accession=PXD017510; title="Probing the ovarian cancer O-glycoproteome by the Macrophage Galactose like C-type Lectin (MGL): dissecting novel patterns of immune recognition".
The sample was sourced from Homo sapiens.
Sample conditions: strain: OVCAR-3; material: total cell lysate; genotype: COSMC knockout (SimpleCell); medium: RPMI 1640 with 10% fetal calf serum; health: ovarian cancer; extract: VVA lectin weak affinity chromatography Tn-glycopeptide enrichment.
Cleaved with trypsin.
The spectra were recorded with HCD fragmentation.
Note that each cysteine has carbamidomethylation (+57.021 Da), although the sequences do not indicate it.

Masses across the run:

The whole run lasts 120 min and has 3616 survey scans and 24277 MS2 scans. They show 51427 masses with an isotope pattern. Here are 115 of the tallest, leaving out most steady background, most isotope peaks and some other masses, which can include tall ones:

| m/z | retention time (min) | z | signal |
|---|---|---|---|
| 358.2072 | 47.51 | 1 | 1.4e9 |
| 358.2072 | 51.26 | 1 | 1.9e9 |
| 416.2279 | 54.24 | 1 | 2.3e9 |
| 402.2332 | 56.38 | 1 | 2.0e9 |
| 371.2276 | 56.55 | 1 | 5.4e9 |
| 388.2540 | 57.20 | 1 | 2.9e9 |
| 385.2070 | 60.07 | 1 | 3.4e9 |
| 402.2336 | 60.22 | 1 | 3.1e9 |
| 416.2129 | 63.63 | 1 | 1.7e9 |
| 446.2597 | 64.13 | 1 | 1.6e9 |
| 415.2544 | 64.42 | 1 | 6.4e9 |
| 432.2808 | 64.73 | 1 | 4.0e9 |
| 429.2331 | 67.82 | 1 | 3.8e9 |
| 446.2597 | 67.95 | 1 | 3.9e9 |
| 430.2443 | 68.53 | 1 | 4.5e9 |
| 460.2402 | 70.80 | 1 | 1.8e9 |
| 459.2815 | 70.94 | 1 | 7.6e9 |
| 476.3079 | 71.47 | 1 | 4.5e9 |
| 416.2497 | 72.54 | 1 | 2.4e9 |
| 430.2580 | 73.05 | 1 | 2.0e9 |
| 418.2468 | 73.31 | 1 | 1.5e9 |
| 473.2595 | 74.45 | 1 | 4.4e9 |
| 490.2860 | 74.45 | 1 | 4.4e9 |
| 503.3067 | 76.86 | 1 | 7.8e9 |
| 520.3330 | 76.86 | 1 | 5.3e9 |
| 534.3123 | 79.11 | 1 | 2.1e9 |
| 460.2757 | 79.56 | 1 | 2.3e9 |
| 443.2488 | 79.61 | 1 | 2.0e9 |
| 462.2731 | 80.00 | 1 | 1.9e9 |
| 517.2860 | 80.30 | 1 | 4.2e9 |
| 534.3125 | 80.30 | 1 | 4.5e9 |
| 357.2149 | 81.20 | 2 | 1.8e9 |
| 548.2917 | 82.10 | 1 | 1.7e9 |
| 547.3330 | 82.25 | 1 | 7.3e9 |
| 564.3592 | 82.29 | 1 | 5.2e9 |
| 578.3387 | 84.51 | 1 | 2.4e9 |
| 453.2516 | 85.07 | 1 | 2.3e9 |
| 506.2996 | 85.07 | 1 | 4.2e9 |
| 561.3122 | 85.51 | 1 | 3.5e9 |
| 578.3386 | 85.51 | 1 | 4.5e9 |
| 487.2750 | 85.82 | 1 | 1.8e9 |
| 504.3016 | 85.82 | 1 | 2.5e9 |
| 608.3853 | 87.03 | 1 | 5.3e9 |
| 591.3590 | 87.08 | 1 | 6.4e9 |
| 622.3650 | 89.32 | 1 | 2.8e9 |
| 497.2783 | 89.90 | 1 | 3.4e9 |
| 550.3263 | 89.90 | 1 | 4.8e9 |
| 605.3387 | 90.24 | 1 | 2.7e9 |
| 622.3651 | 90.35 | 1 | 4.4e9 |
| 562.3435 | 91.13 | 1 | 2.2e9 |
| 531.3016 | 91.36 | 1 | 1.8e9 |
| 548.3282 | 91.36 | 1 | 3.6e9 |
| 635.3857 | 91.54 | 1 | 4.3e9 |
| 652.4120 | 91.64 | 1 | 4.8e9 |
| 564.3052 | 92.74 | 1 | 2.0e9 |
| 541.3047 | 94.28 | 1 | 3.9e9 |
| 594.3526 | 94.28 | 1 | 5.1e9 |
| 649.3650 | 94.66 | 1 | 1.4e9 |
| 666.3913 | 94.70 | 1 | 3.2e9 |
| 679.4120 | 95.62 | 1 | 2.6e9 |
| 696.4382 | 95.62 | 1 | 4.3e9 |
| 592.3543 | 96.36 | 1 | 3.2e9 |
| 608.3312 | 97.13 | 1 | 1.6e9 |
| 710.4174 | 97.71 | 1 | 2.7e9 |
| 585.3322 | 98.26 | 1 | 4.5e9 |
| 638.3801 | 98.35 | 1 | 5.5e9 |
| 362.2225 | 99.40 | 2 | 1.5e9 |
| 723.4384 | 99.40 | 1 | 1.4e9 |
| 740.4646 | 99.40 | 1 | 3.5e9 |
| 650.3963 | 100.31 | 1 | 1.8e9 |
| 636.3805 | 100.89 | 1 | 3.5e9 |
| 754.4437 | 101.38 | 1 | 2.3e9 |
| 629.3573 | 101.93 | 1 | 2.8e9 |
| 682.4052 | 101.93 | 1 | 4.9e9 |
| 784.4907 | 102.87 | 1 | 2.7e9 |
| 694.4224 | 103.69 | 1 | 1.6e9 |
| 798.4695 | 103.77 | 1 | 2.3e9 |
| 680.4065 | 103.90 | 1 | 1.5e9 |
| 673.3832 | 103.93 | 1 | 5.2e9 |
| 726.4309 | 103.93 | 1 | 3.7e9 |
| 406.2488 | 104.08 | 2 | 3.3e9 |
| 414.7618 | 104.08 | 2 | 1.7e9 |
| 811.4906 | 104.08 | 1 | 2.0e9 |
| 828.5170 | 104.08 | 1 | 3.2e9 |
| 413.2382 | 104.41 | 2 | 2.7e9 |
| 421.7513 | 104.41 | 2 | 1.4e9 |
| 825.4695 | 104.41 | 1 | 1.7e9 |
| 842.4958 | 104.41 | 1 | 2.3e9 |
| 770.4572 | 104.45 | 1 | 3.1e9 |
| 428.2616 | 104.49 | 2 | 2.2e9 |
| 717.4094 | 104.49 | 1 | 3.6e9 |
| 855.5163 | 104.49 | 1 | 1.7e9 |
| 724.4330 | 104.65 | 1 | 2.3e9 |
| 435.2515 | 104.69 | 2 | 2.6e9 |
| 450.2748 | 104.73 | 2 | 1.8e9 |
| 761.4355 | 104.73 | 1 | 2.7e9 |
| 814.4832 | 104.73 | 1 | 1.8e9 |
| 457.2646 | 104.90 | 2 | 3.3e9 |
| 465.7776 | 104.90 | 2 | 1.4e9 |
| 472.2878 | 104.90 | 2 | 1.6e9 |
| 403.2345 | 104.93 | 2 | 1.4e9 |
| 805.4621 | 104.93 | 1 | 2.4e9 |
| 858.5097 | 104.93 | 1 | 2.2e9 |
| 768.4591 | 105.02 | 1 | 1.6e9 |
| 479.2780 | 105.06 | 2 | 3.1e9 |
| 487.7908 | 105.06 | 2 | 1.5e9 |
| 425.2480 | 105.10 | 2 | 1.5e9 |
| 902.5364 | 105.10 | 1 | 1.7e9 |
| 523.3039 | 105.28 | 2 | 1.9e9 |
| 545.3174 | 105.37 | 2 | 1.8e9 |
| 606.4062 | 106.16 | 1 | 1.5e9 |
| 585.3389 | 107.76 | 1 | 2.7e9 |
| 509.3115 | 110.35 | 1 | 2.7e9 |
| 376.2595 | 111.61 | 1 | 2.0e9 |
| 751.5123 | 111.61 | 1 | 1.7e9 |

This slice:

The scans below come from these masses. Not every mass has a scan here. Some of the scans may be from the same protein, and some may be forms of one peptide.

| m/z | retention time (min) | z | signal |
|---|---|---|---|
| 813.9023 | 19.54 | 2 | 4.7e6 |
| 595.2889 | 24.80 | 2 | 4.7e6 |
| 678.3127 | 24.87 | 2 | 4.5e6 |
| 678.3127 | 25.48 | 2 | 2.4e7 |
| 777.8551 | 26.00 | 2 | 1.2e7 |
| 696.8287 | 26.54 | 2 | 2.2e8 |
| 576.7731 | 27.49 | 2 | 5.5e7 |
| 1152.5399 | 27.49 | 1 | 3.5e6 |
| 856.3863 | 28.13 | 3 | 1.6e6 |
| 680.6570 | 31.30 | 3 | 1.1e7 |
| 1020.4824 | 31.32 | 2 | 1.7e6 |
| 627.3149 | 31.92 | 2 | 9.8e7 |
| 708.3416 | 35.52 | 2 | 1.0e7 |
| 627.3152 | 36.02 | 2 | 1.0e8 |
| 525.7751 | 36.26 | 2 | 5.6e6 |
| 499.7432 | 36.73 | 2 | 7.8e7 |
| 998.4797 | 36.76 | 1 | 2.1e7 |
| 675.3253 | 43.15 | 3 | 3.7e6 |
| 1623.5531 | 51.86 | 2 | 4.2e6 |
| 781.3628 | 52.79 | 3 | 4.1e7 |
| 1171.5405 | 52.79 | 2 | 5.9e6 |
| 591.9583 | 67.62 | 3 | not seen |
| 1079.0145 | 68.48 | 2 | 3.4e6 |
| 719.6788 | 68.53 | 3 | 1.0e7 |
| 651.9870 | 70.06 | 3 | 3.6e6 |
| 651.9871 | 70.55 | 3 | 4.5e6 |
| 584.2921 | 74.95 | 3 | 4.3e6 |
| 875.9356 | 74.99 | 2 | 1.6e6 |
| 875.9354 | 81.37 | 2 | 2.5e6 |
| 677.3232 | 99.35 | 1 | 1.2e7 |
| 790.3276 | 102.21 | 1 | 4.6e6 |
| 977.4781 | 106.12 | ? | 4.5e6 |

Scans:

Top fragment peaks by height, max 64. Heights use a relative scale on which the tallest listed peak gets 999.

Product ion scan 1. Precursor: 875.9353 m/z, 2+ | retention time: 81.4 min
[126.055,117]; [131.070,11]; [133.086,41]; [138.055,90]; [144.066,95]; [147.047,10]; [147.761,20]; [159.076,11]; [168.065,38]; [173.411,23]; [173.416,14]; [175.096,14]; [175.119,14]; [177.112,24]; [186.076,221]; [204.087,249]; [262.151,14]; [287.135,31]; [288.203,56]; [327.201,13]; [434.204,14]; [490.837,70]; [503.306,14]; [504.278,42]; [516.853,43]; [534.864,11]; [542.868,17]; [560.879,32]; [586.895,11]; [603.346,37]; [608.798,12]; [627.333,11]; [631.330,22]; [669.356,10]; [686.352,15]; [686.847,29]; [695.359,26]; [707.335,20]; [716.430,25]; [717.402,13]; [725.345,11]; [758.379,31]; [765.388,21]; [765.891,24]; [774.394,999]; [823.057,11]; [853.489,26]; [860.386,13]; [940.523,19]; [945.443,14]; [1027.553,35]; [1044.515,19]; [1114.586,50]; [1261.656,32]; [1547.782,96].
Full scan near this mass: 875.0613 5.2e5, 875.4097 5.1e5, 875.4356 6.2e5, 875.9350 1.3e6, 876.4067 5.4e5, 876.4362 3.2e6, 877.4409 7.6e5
Peak annotations: 175.119 [y1+], 288.203 [y2+], 504.278 [y4+], 603.346 [y5+], 716.430 [y6+], 853.489 [y7+], 940.523 [y8+], 1027.553 [y9+], 1114.586 [y10+], 1261.656 [y11+], 631.330 [y11++], 695.359 [y12++], 159.076 [b2+], 287.135 [b3+], 434.204 [b4+], 945.443 [b9+], 1044.515 [b10+], 686.352 [y12-H2O++], 686.847 [y12-NH3++], 138.055 [HexNAc fragment], 144.066 [HexNAc fragment], 168.065 [HexNAc-2H2O], 186.076 [HexNAc-H2O], 204.087 [HexNAc], 774.394 [Y0++], 1547.782 [Y0+]
Top candidate: SAQFSSSHLVSELR plus O-linked sugar of composition HexNAc1 (+203.079 Da), site not determined
Confidence: highly likely, 90%
Protein: Mucin-16 (MUC16, Q8WXI7)

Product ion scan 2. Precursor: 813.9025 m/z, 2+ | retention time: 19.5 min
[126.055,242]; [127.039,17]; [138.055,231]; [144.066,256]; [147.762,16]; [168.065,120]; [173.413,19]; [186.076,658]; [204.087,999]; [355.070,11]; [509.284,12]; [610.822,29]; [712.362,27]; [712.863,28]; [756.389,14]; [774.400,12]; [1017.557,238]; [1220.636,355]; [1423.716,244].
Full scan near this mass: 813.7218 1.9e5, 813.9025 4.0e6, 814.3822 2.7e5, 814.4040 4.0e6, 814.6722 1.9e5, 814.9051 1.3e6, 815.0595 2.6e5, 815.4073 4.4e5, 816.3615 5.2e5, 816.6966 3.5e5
Peak annotations: none made
Top candidate: not identified

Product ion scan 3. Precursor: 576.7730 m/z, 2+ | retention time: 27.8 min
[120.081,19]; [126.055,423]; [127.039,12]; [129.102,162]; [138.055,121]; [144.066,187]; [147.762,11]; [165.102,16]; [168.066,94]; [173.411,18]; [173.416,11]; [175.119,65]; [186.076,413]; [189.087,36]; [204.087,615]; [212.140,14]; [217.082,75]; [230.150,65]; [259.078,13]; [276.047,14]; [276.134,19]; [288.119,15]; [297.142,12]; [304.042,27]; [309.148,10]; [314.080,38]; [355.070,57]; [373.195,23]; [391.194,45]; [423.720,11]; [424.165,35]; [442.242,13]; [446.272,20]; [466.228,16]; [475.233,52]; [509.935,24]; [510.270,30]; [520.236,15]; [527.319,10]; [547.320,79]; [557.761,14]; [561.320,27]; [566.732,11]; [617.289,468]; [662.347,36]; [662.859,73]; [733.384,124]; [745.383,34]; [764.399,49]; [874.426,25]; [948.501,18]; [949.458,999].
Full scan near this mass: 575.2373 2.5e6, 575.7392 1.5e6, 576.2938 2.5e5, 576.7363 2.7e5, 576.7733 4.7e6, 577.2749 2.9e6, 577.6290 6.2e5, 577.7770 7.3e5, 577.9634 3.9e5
Peak annotations: 175.119 [y1+], 446.272 [y4+], 547.320 [y5+], 662.347 [y6+], 733.384 [y7+], 217.082 [b2+], 288.119 [b3+], 189.087 [a2+], 138.055 [HexNAc fragment], 144.066 [HexNAc fragment], 168.066 [HexNAc-2H2O], 186.076 [HexNAc-H2O], 204.087 [HexNAc], 475.233 [Y0++], 949.458 [Y0+]
Top candidate: SEADTSAIR with O-linked sugar of composition HexNAc1 (+203.079 Da) (unlocalised)
Confidence: highly likely, 90%
Protein: Mucin-16 (MUC16, Q8WXI7)

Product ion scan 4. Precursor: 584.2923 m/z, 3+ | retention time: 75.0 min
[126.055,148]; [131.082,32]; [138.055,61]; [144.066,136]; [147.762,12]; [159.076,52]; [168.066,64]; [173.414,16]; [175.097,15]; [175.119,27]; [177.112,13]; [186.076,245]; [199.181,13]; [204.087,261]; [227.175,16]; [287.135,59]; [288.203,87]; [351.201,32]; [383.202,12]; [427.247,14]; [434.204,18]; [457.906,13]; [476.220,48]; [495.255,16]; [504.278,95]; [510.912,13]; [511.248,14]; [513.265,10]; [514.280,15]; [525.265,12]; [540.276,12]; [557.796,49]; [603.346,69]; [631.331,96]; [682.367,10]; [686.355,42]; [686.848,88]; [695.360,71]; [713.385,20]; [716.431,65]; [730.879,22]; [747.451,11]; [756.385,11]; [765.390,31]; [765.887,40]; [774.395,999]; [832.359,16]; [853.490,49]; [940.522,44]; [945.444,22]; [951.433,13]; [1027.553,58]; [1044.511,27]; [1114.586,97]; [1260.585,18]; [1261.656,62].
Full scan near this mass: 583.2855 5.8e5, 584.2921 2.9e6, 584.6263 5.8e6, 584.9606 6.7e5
Peak annotations: 175.119 [y1+], 288.203 [y2+], 504.278 [y4+], 603.346 [y5+], 716.431 [y6+], 853.490 [y7+], 427.247 [y7++], 940.522 [y8+], 1027.553 [y9+], 514.280 [y9++], 1114.586 [y10+], 557.796 [y10++], 1261.656 [y11+], 631.331 [y11++], 695.360 [y12++], 730.879 [y13++], 159.076 [b2+], 287.135 [b3+], 434.204 [b4+], 832.359 [b8+], 945.444 [b9+], 1044.511 [b10+], 1260.585 [b12+], 686.355 [y12-H2O++], 686.848 [y12-NH3++], 131.082 [a2+], 138.055 [HexNAc fragment], 144.066 [HexNAc fragment], 168.066 [HexNAc-2H2O], 186.076 [HexNAc-H2O], 204.087 [HexNAc], 774.395 [Y0++]
Top candidate: SAQFSSSHLVSELR with O-linked sugar of composition HexNAc1 (+203.079 Da); the site is not settled
Confidence: highly likely, 90%
Protein: Mucin-16 (MUC16, Q8WXI7)

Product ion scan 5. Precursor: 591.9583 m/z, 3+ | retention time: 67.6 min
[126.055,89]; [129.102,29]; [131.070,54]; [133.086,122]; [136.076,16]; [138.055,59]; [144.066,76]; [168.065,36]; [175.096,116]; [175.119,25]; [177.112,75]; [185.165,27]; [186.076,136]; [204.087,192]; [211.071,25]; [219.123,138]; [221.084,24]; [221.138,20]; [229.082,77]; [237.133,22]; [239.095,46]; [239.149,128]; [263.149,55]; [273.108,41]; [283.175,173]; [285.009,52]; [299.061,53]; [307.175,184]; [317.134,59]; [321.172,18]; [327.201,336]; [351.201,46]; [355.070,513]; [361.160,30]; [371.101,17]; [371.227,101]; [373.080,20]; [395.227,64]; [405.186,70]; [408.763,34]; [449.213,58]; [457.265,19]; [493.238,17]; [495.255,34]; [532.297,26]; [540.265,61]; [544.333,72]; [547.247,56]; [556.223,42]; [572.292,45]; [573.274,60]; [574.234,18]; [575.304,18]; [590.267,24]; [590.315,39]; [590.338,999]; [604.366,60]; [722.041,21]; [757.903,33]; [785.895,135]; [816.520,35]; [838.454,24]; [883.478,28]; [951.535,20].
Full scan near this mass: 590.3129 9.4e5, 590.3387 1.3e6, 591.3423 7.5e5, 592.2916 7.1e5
Peak annotations: none made
Top candidate: none found

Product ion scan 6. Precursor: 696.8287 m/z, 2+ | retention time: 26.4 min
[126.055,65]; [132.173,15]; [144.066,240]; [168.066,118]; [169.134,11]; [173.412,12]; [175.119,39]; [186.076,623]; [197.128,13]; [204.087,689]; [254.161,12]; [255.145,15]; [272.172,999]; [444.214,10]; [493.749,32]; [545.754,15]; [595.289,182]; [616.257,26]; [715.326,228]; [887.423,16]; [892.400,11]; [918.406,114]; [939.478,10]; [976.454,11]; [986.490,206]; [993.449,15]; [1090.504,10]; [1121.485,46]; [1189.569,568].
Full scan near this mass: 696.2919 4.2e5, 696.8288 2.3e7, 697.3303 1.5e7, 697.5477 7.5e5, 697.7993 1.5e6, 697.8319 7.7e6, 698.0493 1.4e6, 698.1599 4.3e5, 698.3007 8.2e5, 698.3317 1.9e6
Peak annotations: none made
Top candidate: no peptide assigned

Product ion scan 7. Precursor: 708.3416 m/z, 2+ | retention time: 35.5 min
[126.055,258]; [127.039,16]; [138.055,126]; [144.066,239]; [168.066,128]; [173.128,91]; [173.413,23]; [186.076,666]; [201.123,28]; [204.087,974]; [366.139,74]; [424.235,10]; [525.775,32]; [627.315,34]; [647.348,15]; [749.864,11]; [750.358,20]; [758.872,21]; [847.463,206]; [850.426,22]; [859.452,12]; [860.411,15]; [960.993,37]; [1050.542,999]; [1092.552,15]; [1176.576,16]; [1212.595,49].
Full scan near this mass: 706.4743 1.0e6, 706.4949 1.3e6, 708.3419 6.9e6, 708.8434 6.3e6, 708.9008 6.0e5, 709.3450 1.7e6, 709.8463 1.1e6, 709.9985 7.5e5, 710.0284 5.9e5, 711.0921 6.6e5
Peak annotations: none made
Top candidate: unassigned

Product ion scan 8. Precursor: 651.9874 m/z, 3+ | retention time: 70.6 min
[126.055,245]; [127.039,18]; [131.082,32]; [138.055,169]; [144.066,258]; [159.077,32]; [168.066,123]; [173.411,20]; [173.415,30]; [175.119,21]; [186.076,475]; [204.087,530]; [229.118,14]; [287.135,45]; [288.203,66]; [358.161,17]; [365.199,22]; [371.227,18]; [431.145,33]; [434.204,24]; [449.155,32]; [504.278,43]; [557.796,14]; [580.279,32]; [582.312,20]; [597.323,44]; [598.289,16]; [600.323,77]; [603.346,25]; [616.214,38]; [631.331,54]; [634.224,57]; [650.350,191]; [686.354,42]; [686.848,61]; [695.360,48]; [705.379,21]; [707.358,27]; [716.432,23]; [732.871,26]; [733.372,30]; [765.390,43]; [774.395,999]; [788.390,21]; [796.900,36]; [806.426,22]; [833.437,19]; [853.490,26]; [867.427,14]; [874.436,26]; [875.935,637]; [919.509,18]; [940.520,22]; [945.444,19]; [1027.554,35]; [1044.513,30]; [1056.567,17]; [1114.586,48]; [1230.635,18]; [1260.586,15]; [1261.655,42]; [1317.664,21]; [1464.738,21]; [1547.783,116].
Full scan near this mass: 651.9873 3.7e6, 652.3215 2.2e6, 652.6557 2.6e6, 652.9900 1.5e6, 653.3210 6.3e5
Peak annotations: 175.119 [y1+], 288.203 [y2+], 504.278 [y4+], 603.346 [y5+], 716.432 [y6+], 853.490 [y7+], 940.520 [y8+], 1027.554 [y9+], 1114.586 [y10+], 557.796 [y10++], 1261.655 [y11+], 631.331 [y11++], 695.360 [y12++], 159.077 [b2+], 287.135 [b3+], 434.204 [b4+], 945.444 [b9+], 1044.513 [b10+], 1260.586 [b12+], 686.354 [y12-H2O++], 686.848 [y12-NH3++], 131.082 [a2+], 138.055 [HexNAc fragment], 144.066 [HexNAc fragment], 168.066 [HexNAc-2H2O], 186.076 [HexNAc-H2O], 204.087 [HexNAc], 774.395 [Y0++], 875.935 [Y1++], 1547.783 [Y0+]
Top candidate: SAQFSSSHLVSELR, carrying O-linked sugar of composition HexNAc2 (+406.159 Da) at an undetermined site
Confidence: highly likely, 90%
Protein: Mucin-16 (MUC16, Q8WXI7)

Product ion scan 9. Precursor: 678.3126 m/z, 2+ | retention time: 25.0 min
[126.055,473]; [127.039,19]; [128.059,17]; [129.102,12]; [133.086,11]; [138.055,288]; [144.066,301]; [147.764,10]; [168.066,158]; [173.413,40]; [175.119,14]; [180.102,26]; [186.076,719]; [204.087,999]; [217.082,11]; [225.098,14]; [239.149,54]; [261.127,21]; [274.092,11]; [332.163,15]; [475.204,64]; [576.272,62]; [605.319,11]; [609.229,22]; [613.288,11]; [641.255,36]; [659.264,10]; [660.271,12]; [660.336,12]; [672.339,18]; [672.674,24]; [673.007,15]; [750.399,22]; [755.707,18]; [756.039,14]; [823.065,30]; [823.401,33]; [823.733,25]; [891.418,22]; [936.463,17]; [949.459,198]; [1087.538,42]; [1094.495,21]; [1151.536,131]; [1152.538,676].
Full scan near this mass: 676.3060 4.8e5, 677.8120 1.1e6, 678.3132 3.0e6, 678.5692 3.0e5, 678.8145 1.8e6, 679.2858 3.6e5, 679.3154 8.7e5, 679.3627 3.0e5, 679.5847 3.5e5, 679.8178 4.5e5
Peak annotations: none made
Top candidate: not identified

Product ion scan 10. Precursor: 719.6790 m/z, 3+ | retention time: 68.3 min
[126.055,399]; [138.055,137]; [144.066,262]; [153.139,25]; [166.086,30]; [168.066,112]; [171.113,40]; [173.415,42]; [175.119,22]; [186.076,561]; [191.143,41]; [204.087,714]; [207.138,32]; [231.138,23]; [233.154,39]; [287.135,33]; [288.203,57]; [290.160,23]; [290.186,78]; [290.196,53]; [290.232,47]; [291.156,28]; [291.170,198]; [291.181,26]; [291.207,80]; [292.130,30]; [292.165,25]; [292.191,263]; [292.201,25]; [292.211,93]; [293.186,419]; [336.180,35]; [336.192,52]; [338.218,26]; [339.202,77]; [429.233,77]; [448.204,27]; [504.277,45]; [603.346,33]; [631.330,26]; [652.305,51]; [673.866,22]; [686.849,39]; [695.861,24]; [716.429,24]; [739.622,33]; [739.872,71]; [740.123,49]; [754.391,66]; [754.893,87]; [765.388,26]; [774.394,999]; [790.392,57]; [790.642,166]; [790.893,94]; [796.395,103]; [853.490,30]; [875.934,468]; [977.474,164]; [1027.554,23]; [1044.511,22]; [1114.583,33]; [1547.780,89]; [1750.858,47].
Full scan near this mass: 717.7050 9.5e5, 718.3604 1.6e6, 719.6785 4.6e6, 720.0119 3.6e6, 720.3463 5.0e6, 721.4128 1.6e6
Peak annotations: 175.119 [y1+], 288.203 [y2+], 504.277 [y4+], 603.346 [y5+], 716.429 [y6+], 853.490 [y7+], 1027.554 [y9+], 1114.583 [y10+], 631.330 [y11++], 287.135 [b3+], 1044.511 [b10+], 686.849 [y12-NH3++], 138.055 [HexNAc fragment], 144.066 [HexNAc fragment], 168.066 [HexNAc-2H2O], 186.076 [HexNAc-H2O], 204.087 [HexNAc], 774.394 [Y0++], 875.934 [Y1++], 1547.780 [Y0+], 1750.858 [Y1+], 429.233 [internal-LVSE]
Top candidate: SAQFSSSHLVSELR with O-linked sugar of composition HexNAc3 (+609.238 Da) (unlocalised)
Confidence: highly likely, 90%
Protein: Mucin-16 (MUC16, Q8WXI7)

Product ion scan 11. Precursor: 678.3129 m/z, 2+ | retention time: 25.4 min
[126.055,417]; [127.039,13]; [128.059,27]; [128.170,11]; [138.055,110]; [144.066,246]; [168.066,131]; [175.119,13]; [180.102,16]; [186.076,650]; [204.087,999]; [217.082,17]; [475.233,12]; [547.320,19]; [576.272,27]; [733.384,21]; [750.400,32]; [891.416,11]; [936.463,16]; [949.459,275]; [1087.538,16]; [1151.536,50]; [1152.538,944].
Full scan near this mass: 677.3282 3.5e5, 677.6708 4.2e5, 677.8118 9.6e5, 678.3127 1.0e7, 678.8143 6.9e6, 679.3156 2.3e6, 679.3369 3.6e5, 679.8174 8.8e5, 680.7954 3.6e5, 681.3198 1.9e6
Peak annotations: none made
Top candidate: unidentified

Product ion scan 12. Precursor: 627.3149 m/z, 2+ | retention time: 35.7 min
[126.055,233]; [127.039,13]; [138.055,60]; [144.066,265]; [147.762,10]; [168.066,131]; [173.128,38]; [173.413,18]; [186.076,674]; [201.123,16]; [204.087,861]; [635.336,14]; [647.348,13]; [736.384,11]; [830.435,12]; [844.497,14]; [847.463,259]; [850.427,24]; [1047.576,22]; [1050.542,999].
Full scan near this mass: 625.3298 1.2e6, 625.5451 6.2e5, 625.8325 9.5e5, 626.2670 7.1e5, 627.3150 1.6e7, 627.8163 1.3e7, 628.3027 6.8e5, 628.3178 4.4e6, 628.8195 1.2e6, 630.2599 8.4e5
Peak annotations: none made
Top candidate: no reliable match

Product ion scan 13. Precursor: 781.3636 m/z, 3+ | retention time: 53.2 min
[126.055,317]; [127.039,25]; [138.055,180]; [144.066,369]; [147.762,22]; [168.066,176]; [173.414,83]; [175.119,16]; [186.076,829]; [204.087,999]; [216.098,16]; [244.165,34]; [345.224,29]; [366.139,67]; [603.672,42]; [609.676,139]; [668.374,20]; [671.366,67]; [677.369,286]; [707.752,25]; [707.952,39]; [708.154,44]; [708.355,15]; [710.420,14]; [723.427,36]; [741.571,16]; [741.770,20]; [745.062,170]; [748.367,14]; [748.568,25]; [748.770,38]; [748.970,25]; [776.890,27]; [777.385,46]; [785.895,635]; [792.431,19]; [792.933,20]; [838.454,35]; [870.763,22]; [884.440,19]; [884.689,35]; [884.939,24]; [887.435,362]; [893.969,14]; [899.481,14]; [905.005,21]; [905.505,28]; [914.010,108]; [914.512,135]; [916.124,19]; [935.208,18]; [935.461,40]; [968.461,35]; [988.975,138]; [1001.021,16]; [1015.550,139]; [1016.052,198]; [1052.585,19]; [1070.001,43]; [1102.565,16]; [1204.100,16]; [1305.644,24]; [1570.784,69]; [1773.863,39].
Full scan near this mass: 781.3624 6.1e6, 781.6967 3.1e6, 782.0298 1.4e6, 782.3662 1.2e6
Peak annotations: 175.119 [y1+], 345.224 [y3+], 723.427 [y6+], 838.454 [y7+], 1052.585 [y9+], 216.098 [b2+], 138.055 [HexNAc fragment], 144.066 [HexNAc fragment], 168.066 [HexNAc-2H2O], 186.076 [HexNAc-H2O], 204.087 [HexNAc], 366.139 [HexHexNAc], 785.895 [Y0++], 887.435 [Y1++], 1570.784 [Y0+], 1773.863 [Y1+]
Top candidate: NTDSTTLDQHLGIR plus O-linked sugar of composition HexNAc3Hex1 (+771.291 Da), site not determined
Confidence: highly likely, 90%
Protein: Mucin-16 (MUC16, Q8WXI7)

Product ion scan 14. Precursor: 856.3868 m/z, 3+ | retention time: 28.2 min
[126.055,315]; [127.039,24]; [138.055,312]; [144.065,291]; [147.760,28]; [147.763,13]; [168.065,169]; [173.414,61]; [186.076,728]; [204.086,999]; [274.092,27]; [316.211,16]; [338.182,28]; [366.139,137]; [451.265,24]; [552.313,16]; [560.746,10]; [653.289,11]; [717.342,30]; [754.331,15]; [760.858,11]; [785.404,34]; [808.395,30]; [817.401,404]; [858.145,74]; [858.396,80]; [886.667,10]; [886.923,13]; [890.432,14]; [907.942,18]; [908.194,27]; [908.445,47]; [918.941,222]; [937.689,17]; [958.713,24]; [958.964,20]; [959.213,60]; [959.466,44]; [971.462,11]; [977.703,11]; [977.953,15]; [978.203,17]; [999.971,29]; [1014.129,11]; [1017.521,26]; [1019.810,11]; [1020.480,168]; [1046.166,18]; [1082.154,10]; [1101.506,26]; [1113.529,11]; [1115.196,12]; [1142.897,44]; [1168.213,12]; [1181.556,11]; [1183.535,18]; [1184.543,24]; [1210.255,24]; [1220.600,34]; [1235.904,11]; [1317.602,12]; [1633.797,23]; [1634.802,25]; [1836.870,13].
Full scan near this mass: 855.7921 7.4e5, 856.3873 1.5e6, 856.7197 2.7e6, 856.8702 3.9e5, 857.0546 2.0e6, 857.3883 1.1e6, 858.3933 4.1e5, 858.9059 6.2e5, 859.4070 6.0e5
Peak annotations: none made
Top candidate: none found

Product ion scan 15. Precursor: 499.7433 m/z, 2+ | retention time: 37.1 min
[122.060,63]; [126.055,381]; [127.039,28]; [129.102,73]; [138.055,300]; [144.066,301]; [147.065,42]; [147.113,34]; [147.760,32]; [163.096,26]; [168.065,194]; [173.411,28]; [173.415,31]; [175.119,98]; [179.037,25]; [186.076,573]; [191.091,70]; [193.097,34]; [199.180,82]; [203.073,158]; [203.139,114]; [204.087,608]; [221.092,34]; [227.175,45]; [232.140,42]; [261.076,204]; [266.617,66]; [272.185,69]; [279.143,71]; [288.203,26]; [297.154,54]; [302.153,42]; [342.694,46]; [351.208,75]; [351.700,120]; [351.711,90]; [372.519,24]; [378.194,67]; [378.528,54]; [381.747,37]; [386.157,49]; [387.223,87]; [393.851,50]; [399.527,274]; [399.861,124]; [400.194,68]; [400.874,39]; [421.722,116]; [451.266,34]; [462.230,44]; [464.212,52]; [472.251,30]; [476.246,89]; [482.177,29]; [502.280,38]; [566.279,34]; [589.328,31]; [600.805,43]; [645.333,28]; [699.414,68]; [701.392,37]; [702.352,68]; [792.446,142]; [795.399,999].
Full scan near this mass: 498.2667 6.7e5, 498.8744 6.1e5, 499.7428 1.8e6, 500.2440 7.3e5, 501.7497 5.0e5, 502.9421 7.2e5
Peak annotations: 175.119 [y1+], 232.140 [y2+], 462.230 [y4+], 221.092 [b2+], 193.097 [a2+], 138.055 [HexNAc fragment], 144.066 [HexNAc fragment], 168.065 [HexNAc-2H2O], 186.076 [HexNAc-H2O], 204.087 [HexNAc], 795.399 [Y0+]
Top candidate: GYIT[+203.0794]EGR
Confidence: highly likely, 90%
Protein: Mucin-16 (MUC16, Q8WXI7)

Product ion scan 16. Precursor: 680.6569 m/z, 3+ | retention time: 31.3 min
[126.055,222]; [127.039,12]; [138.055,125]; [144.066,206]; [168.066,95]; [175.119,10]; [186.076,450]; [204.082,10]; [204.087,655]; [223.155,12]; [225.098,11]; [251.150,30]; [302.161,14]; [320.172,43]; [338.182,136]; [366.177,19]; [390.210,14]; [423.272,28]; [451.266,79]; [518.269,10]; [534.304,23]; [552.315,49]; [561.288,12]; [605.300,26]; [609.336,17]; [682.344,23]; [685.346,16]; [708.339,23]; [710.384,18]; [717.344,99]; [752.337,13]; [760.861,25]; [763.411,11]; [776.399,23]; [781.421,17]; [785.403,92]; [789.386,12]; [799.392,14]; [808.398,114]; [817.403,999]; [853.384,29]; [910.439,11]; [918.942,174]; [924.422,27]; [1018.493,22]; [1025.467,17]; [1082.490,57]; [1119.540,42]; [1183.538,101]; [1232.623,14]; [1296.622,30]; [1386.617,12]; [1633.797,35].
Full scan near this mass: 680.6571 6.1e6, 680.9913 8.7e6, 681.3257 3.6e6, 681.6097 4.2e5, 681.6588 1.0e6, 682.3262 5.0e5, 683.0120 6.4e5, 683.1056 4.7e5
Peak annotations: 175.119 [y1+], 390.210 [y3+], 518.269 [y4+], 605.300 [y5+], 752.337 [y6+], 853.384 [y7+], 924.422 [y8+], 1025.467 [y9+], 1082.490 [y10+], 1183.538 [y11+], 1296.622 [y12+], 717.344 [y13++], 760.861 [y14++], 338.182 [b3+], 451.266 [b4+], 552.315 [b5+], 609.336 [b6+], 710.384 [b7+], 781.421 [b8+], 789.386 [y7-CH4SO+], 1018.493 [y10-CH4SO+], 1119.540 [y11-CH4SO+], 1232.623 [y12-CH4SO+], 685.346 [y13-CH4SO++], 708.339 [y13-H2O++], 320.172 [b3-H2O+], 534.304 [b5-H2O+], 763.411 [b8-H2O+], 423.272 [a4+], 138.055 [HexNAc fragment], 144.066 [HexNAc fragment], 168.066 [HexNAc-2H2O], 186.076 [HexNAc-H2O], 204.087 [HexNAc], 817.403 [Y0++], 918.942 [Y1++], 1633.797 [Y0+], 223.155 [internal-HL-CO], 225.098 [internal-SH], 251.150 [internal-HL]
Top candidate: ISHLTGTATM[+15.9949]SQTNR + O-linked sugar of composition HexNAc2 (+406.159 Da) (site open)
Confidence: highly likely, 90%
Protein: Mucin-16 (MUC16, Q8WXI7)

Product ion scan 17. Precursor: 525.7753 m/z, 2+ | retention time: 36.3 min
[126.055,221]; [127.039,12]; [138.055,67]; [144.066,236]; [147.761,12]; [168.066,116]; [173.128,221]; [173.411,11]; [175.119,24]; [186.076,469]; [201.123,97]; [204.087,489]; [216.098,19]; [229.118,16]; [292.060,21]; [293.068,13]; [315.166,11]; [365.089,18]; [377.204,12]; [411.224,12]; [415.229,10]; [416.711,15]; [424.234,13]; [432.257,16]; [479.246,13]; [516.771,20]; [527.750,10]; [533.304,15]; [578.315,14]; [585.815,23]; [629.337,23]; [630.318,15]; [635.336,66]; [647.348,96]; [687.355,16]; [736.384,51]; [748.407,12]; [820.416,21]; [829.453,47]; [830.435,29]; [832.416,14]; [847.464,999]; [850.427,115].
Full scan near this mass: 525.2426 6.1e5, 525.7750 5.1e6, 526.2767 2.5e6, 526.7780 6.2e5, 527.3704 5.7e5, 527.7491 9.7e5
Peak annotations: 175.119 [y1+], 432.257 [y4+], 533.304 [y5+], 647.348 [y6+], 201.123 [b2+], 315.166 [b3+], 629.337 [y6-H2O+], 630.318 [y6-NH3+], 173.128 [a2+], 138.055 [HexNAc fragment], 144.066 [HexNAc fragment], 168.066 [HexNAc-2H2O], 186.076 [HexNAc-H2O], 204.087 [HexNAc], 424.234 [Y0++], 847.464 [Y0+], 216.098 [internal-NT]
Top candidate: SLNTGVTR with O-linked sugar of composition HexNAc1 (+203.079 Da); the site is not settled
Confidence: highly likely, 90%
Protein: Mucin-16 (MUC16, Q8WXI7)

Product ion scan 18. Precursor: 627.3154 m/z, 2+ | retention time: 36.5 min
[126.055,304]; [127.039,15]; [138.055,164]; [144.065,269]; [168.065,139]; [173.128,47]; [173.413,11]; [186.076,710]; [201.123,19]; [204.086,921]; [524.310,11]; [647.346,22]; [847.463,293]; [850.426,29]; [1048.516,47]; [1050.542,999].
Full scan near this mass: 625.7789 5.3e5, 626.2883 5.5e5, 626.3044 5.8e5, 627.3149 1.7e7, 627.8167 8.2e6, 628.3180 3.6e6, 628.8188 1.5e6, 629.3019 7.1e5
Peak annotations: none made
Top candidate: no confident match

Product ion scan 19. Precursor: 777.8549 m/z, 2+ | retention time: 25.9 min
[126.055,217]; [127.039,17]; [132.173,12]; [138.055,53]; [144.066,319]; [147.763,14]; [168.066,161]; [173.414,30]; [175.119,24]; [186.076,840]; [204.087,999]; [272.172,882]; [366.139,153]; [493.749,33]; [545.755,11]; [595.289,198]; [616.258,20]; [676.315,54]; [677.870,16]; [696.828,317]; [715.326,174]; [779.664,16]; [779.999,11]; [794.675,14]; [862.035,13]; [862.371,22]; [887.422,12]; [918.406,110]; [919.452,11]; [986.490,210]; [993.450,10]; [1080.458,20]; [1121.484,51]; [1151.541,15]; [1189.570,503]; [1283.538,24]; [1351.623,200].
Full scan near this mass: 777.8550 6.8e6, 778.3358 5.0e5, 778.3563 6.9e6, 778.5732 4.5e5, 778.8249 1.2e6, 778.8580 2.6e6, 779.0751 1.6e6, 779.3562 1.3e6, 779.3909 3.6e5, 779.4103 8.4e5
Peak annotations: none made
Top candidate: no peptide assigned

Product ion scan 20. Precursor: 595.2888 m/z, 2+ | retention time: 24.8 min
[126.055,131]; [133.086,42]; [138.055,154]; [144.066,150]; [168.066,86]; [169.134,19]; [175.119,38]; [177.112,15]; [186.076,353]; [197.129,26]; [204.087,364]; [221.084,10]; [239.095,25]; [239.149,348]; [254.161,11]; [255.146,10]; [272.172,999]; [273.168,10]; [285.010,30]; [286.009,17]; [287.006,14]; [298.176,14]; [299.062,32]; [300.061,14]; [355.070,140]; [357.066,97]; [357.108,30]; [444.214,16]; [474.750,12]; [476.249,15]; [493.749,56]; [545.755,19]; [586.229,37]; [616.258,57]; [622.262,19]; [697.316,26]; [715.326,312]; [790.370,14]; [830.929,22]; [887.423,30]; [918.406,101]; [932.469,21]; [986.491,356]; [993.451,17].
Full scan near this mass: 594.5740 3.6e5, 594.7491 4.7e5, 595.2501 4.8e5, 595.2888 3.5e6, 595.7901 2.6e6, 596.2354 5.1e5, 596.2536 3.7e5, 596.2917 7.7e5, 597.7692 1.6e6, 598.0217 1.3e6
Peak annotations: 175.119 [y1+], 272.172 [y2+], 790.370 [y8+], 887.423 [y9+], 197.129 [b2+], 298.176 [b3+], 715.326 [b8+], 254.161 [y2-H2O+], 255.146 [y2-NH3+], 697.316 [b8-H2O+], 169.134 [a2+], 138.055 [HexNAc fragment], 144.066 [HexNAc fragment], 168.066 [HexNAc-2H2O], 186.076 [HexNAc-H2O], 204.087 [HexNAc], 493.749 [Y0++], 986.491 [Y0+]
Top candidate: VPTSGTGDPR with O-linked sugar of composition HexNAc1 (+203.079 Da) (unlocalised)
Confidence: highly likely, 90%
Protein: Mucin-16 (MUC16, Q8WXI7)

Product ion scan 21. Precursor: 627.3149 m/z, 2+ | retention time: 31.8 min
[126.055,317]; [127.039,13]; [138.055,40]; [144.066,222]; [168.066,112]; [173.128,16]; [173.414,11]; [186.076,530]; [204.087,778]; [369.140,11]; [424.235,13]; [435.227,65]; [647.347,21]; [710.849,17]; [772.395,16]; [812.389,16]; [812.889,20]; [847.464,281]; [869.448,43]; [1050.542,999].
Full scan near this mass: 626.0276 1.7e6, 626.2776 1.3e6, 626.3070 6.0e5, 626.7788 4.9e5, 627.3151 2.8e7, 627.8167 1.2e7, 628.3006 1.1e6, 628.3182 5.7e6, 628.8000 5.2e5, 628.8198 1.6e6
Peak annotations: none made
Top candidate: no confident match

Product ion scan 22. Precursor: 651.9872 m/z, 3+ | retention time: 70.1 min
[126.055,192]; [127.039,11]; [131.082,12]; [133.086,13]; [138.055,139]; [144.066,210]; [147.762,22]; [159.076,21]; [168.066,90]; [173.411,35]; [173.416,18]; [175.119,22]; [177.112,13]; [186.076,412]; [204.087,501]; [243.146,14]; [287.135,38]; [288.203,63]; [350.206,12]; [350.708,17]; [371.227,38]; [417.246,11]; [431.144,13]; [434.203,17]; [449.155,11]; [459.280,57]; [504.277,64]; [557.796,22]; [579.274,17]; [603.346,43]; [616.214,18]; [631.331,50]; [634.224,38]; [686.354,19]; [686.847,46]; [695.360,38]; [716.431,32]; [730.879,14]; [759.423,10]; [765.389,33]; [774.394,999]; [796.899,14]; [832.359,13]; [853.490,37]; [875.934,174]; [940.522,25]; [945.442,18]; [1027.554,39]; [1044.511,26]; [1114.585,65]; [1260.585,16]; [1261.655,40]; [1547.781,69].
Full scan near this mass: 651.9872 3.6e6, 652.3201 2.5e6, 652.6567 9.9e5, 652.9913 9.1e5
Peak annotations: 175.119 [y1+], 288.203 [y2+], 417.246 [y3+], 504.277 [y4+], 603.346 [y5+], 716.431 [y6+], 853.490 [y7+], 940.522 [y8+], 1027.554 [y9+], 1114.585 [y10+], 557.796 [y10++], 1261.655 [y11+], 631.331 [y11++], 695.360 [y12++], 730.879 [y13++], 159.076 [b2+], 287.135 [b3+], 434.203 [b4+], 832.359 [b8+], 945.442 [b9+], 1044.511 [b10+], 1260.585 [b12+], 350.206 [y6-NH3++], 686.354 [y12-H2O++], 686.847 [y12-NH3++], 131.082 [a2+], 138.055 [HexNAc fragment], 144.066 [HexNAc fragment], 168.066 [HexNAc-2H2O], 186.076 [HexNAc-H2O], 204.087 [HexNAc], 774.394 [Y0++], 875.934 [Y1++], 1547.781 [Y0+]
Top candidate: SAQFSSSHLVSELR with O-linked sugar of composition HexNAc2 (+406.159 Da); the site is not settled
Confidence: highly likely, 90%
Protein: Mucin-16 (MUC16, Q8WXI7)

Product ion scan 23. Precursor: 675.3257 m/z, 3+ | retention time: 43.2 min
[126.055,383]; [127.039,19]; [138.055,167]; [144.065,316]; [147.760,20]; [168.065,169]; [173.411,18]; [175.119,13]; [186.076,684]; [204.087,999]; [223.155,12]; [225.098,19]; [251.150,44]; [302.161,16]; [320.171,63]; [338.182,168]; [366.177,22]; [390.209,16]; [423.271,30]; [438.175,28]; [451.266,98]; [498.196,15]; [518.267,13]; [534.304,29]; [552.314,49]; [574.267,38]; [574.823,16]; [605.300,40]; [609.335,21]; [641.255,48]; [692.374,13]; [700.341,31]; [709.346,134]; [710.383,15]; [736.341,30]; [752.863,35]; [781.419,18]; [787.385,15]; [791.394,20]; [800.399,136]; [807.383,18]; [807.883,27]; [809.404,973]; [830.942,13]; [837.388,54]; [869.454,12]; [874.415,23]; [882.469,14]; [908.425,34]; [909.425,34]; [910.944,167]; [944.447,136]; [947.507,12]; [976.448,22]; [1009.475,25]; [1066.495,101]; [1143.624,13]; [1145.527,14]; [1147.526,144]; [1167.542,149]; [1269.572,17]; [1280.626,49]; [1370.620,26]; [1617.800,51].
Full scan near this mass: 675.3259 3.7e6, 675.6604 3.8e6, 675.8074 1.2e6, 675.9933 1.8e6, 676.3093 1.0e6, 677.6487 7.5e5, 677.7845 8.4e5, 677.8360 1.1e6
Peak annotations: 175.119 [y1+], 390.209 [y3+], 518.267 [y4+], 605.300 [y5+], 736.341 [y6+], 837.388 [y7+], 908.425 [y8+], 1009.475 [y9+], 1066.495 [y10+], 1167.542 [y11+], 1280.626 [y12+], 709.346 [y13++], 752.863 [y14++], 338.182 [b3+], 451.266 [b4+], 552.314 [b5+], 609.335 [b6+], 710.383 [b7+], 781.419 [b8+], 882.469 [b9+], 700.341 [y13-H2O++], 320.171 [b3-H2O+], 534.304 [b5-H2O+], 692.374 [b7-H2O+], 423.271 [a4+], 138.055 [HexNAc fragment], 144.065 [HexNAc fragment], 168.065 [HexNAc-2H2O], 186.076 [HexNAc-H2O], 204.087 [HexNAc], 809.404 [Y0++], 910.944 [Y1++], 1617.800 [Y0+], 223.155 [internal-HL-CO], 225.098 [internal-SH], 251.150 [internal-HL], 909.425 [y8+ M+1]
Top candidate: ISHLTGTATMSQTNR with O-linked sugar of composition HexNAc2 (+406.159 Da); the site is not settled
Confidence: highly likely, 90%
Protein: Mucin-16 (MUC16, Q8WXI7)

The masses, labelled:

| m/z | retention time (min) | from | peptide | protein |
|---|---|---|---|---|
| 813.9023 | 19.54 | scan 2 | unlabelled | - |
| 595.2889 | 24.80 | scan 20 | VPTSGTGDPR with O-linked sugar of composition HexNAc1 (+203.079 Da) (unlocalised) | MUC16 |
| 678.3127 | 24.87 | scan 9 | unlabelled | - |
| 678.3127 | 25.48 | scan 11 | unlabelled | - |
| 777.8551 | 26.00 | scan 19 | unlabelled | - |
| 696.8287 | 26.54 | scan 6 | unlabelled | - |
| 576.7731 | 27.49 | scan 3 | SEADTSAIR with O-linked sugar of composition HexNAc1 (+203.079 Da); the site is not settled | MUC16 |
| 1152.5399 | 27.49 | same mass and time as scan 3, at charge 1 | SEADTSAIR and O-linked sugar of composition HexNAc1 (+203.079 Da), position not fixed by the fragments | MUC16 |
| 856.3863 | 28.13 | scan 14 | unlabelled | - |
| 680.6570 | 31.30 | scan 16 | ISHLTGTATM[+15.9949]SQTNR plus O-linked sugar of composition HexNAc2 (+406.159 Da), site not determined | MUC16 |
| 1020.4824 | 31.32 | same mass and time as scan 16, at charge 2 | ISHLTGTATM[+15.9949]SQTNR + O-linked sugar of composition HexNAc2 (+406.159 Da) (site open) | MUC16 |
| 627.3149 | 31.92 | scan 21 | unlabelled | - |
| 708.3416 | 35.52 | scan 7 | unlabelled | - |
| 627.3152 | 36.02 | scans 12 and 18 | unlabelled | - |
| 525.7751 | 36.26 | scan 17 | SLNTGVTR plus O-linked sugar of composition HexNAc1 (+203.079 Da), site not determined | MUC16 |
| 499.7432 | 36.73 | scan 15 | GYIT[+203.0794]EGR | MUC16 |
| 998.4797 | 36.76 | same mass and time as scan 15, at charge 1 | GYIT[+203.0794]EGR | MUC16 |
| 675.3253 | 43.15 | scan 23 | ISHLTGTATMSQTNR with O-linked sugar of composition HexNAc2 (+406.159 Da); the site is not settled | MUC16 |
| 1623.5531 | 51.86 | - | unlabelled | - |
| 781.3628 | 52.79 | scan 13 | NTDSTTLDQHLGIR and O-linked sugar of composition HexNAc3Hex1 (+771.291 Da), position not fixed by the fragments | MUC16 |
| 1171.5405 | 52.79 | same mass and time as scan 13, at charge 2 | NTDSTTLDQHLGIR with O-linked sugar of composition HexNAc3Hex1 (+771.291 Da); the site is not settled | MUC16 |
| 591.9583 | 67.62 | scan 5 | unlabelled | - |
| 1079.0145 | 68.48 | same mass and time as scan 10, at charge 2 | SAQFSSSHLVSELR + O-linked sugar of composition HexNAc3 (+609.238 Da) (site open) | MUC16 |
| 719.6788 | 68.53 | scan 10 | SAQFSSSHLVSELR + O-linked sugar of composition HexNAc3 (+609.238 Da) (site open) | MUC16 |
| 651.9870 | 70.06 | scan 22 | SAQFSSSHLVSELR, carrying O-linked sugar of composition HexNAc2 (+406.159 Da) at an undetermined site | MUC16 |
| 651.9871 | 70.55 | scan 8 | SAQFSSSHLVSELR + O-linked sugar of composition HexNAc2 (+406.159 Da) (site open) | MUC16 |
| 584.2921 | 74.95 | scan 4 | SAQFSSSHLVSELR, carrying O-linked sugar of composition HexNAc1 (+203.079 Da) at an undetermined site | MUC16 |
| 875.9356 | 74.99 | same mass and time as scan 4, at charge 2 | SAQFSSSHLVSELR + O-linked sugar of composition HexNAc1 (+203.079 Da) (site open) | MUC16 |
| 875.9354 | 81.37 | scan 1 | SAQFSSSHLVSELR plus O-linked sugar of composition HexNAc1 (+203.079 Da), site not determined | MUC16 |
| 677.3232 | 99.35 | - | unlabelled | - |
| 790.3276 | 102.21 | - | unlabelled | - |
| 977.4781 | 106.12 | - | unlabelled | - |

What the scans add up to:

- Scans 1, 3, 4, 8, 10, 13, 15, 16, 17, 20, 22 and 23: 7 peptides of Mucin-16 (MUC16, Q8WXI7). These scans cover residues 908-921, 939-953, 1045-1051, 1502-1524, 1864-1871 and 2977-2986 of its 14507 residues.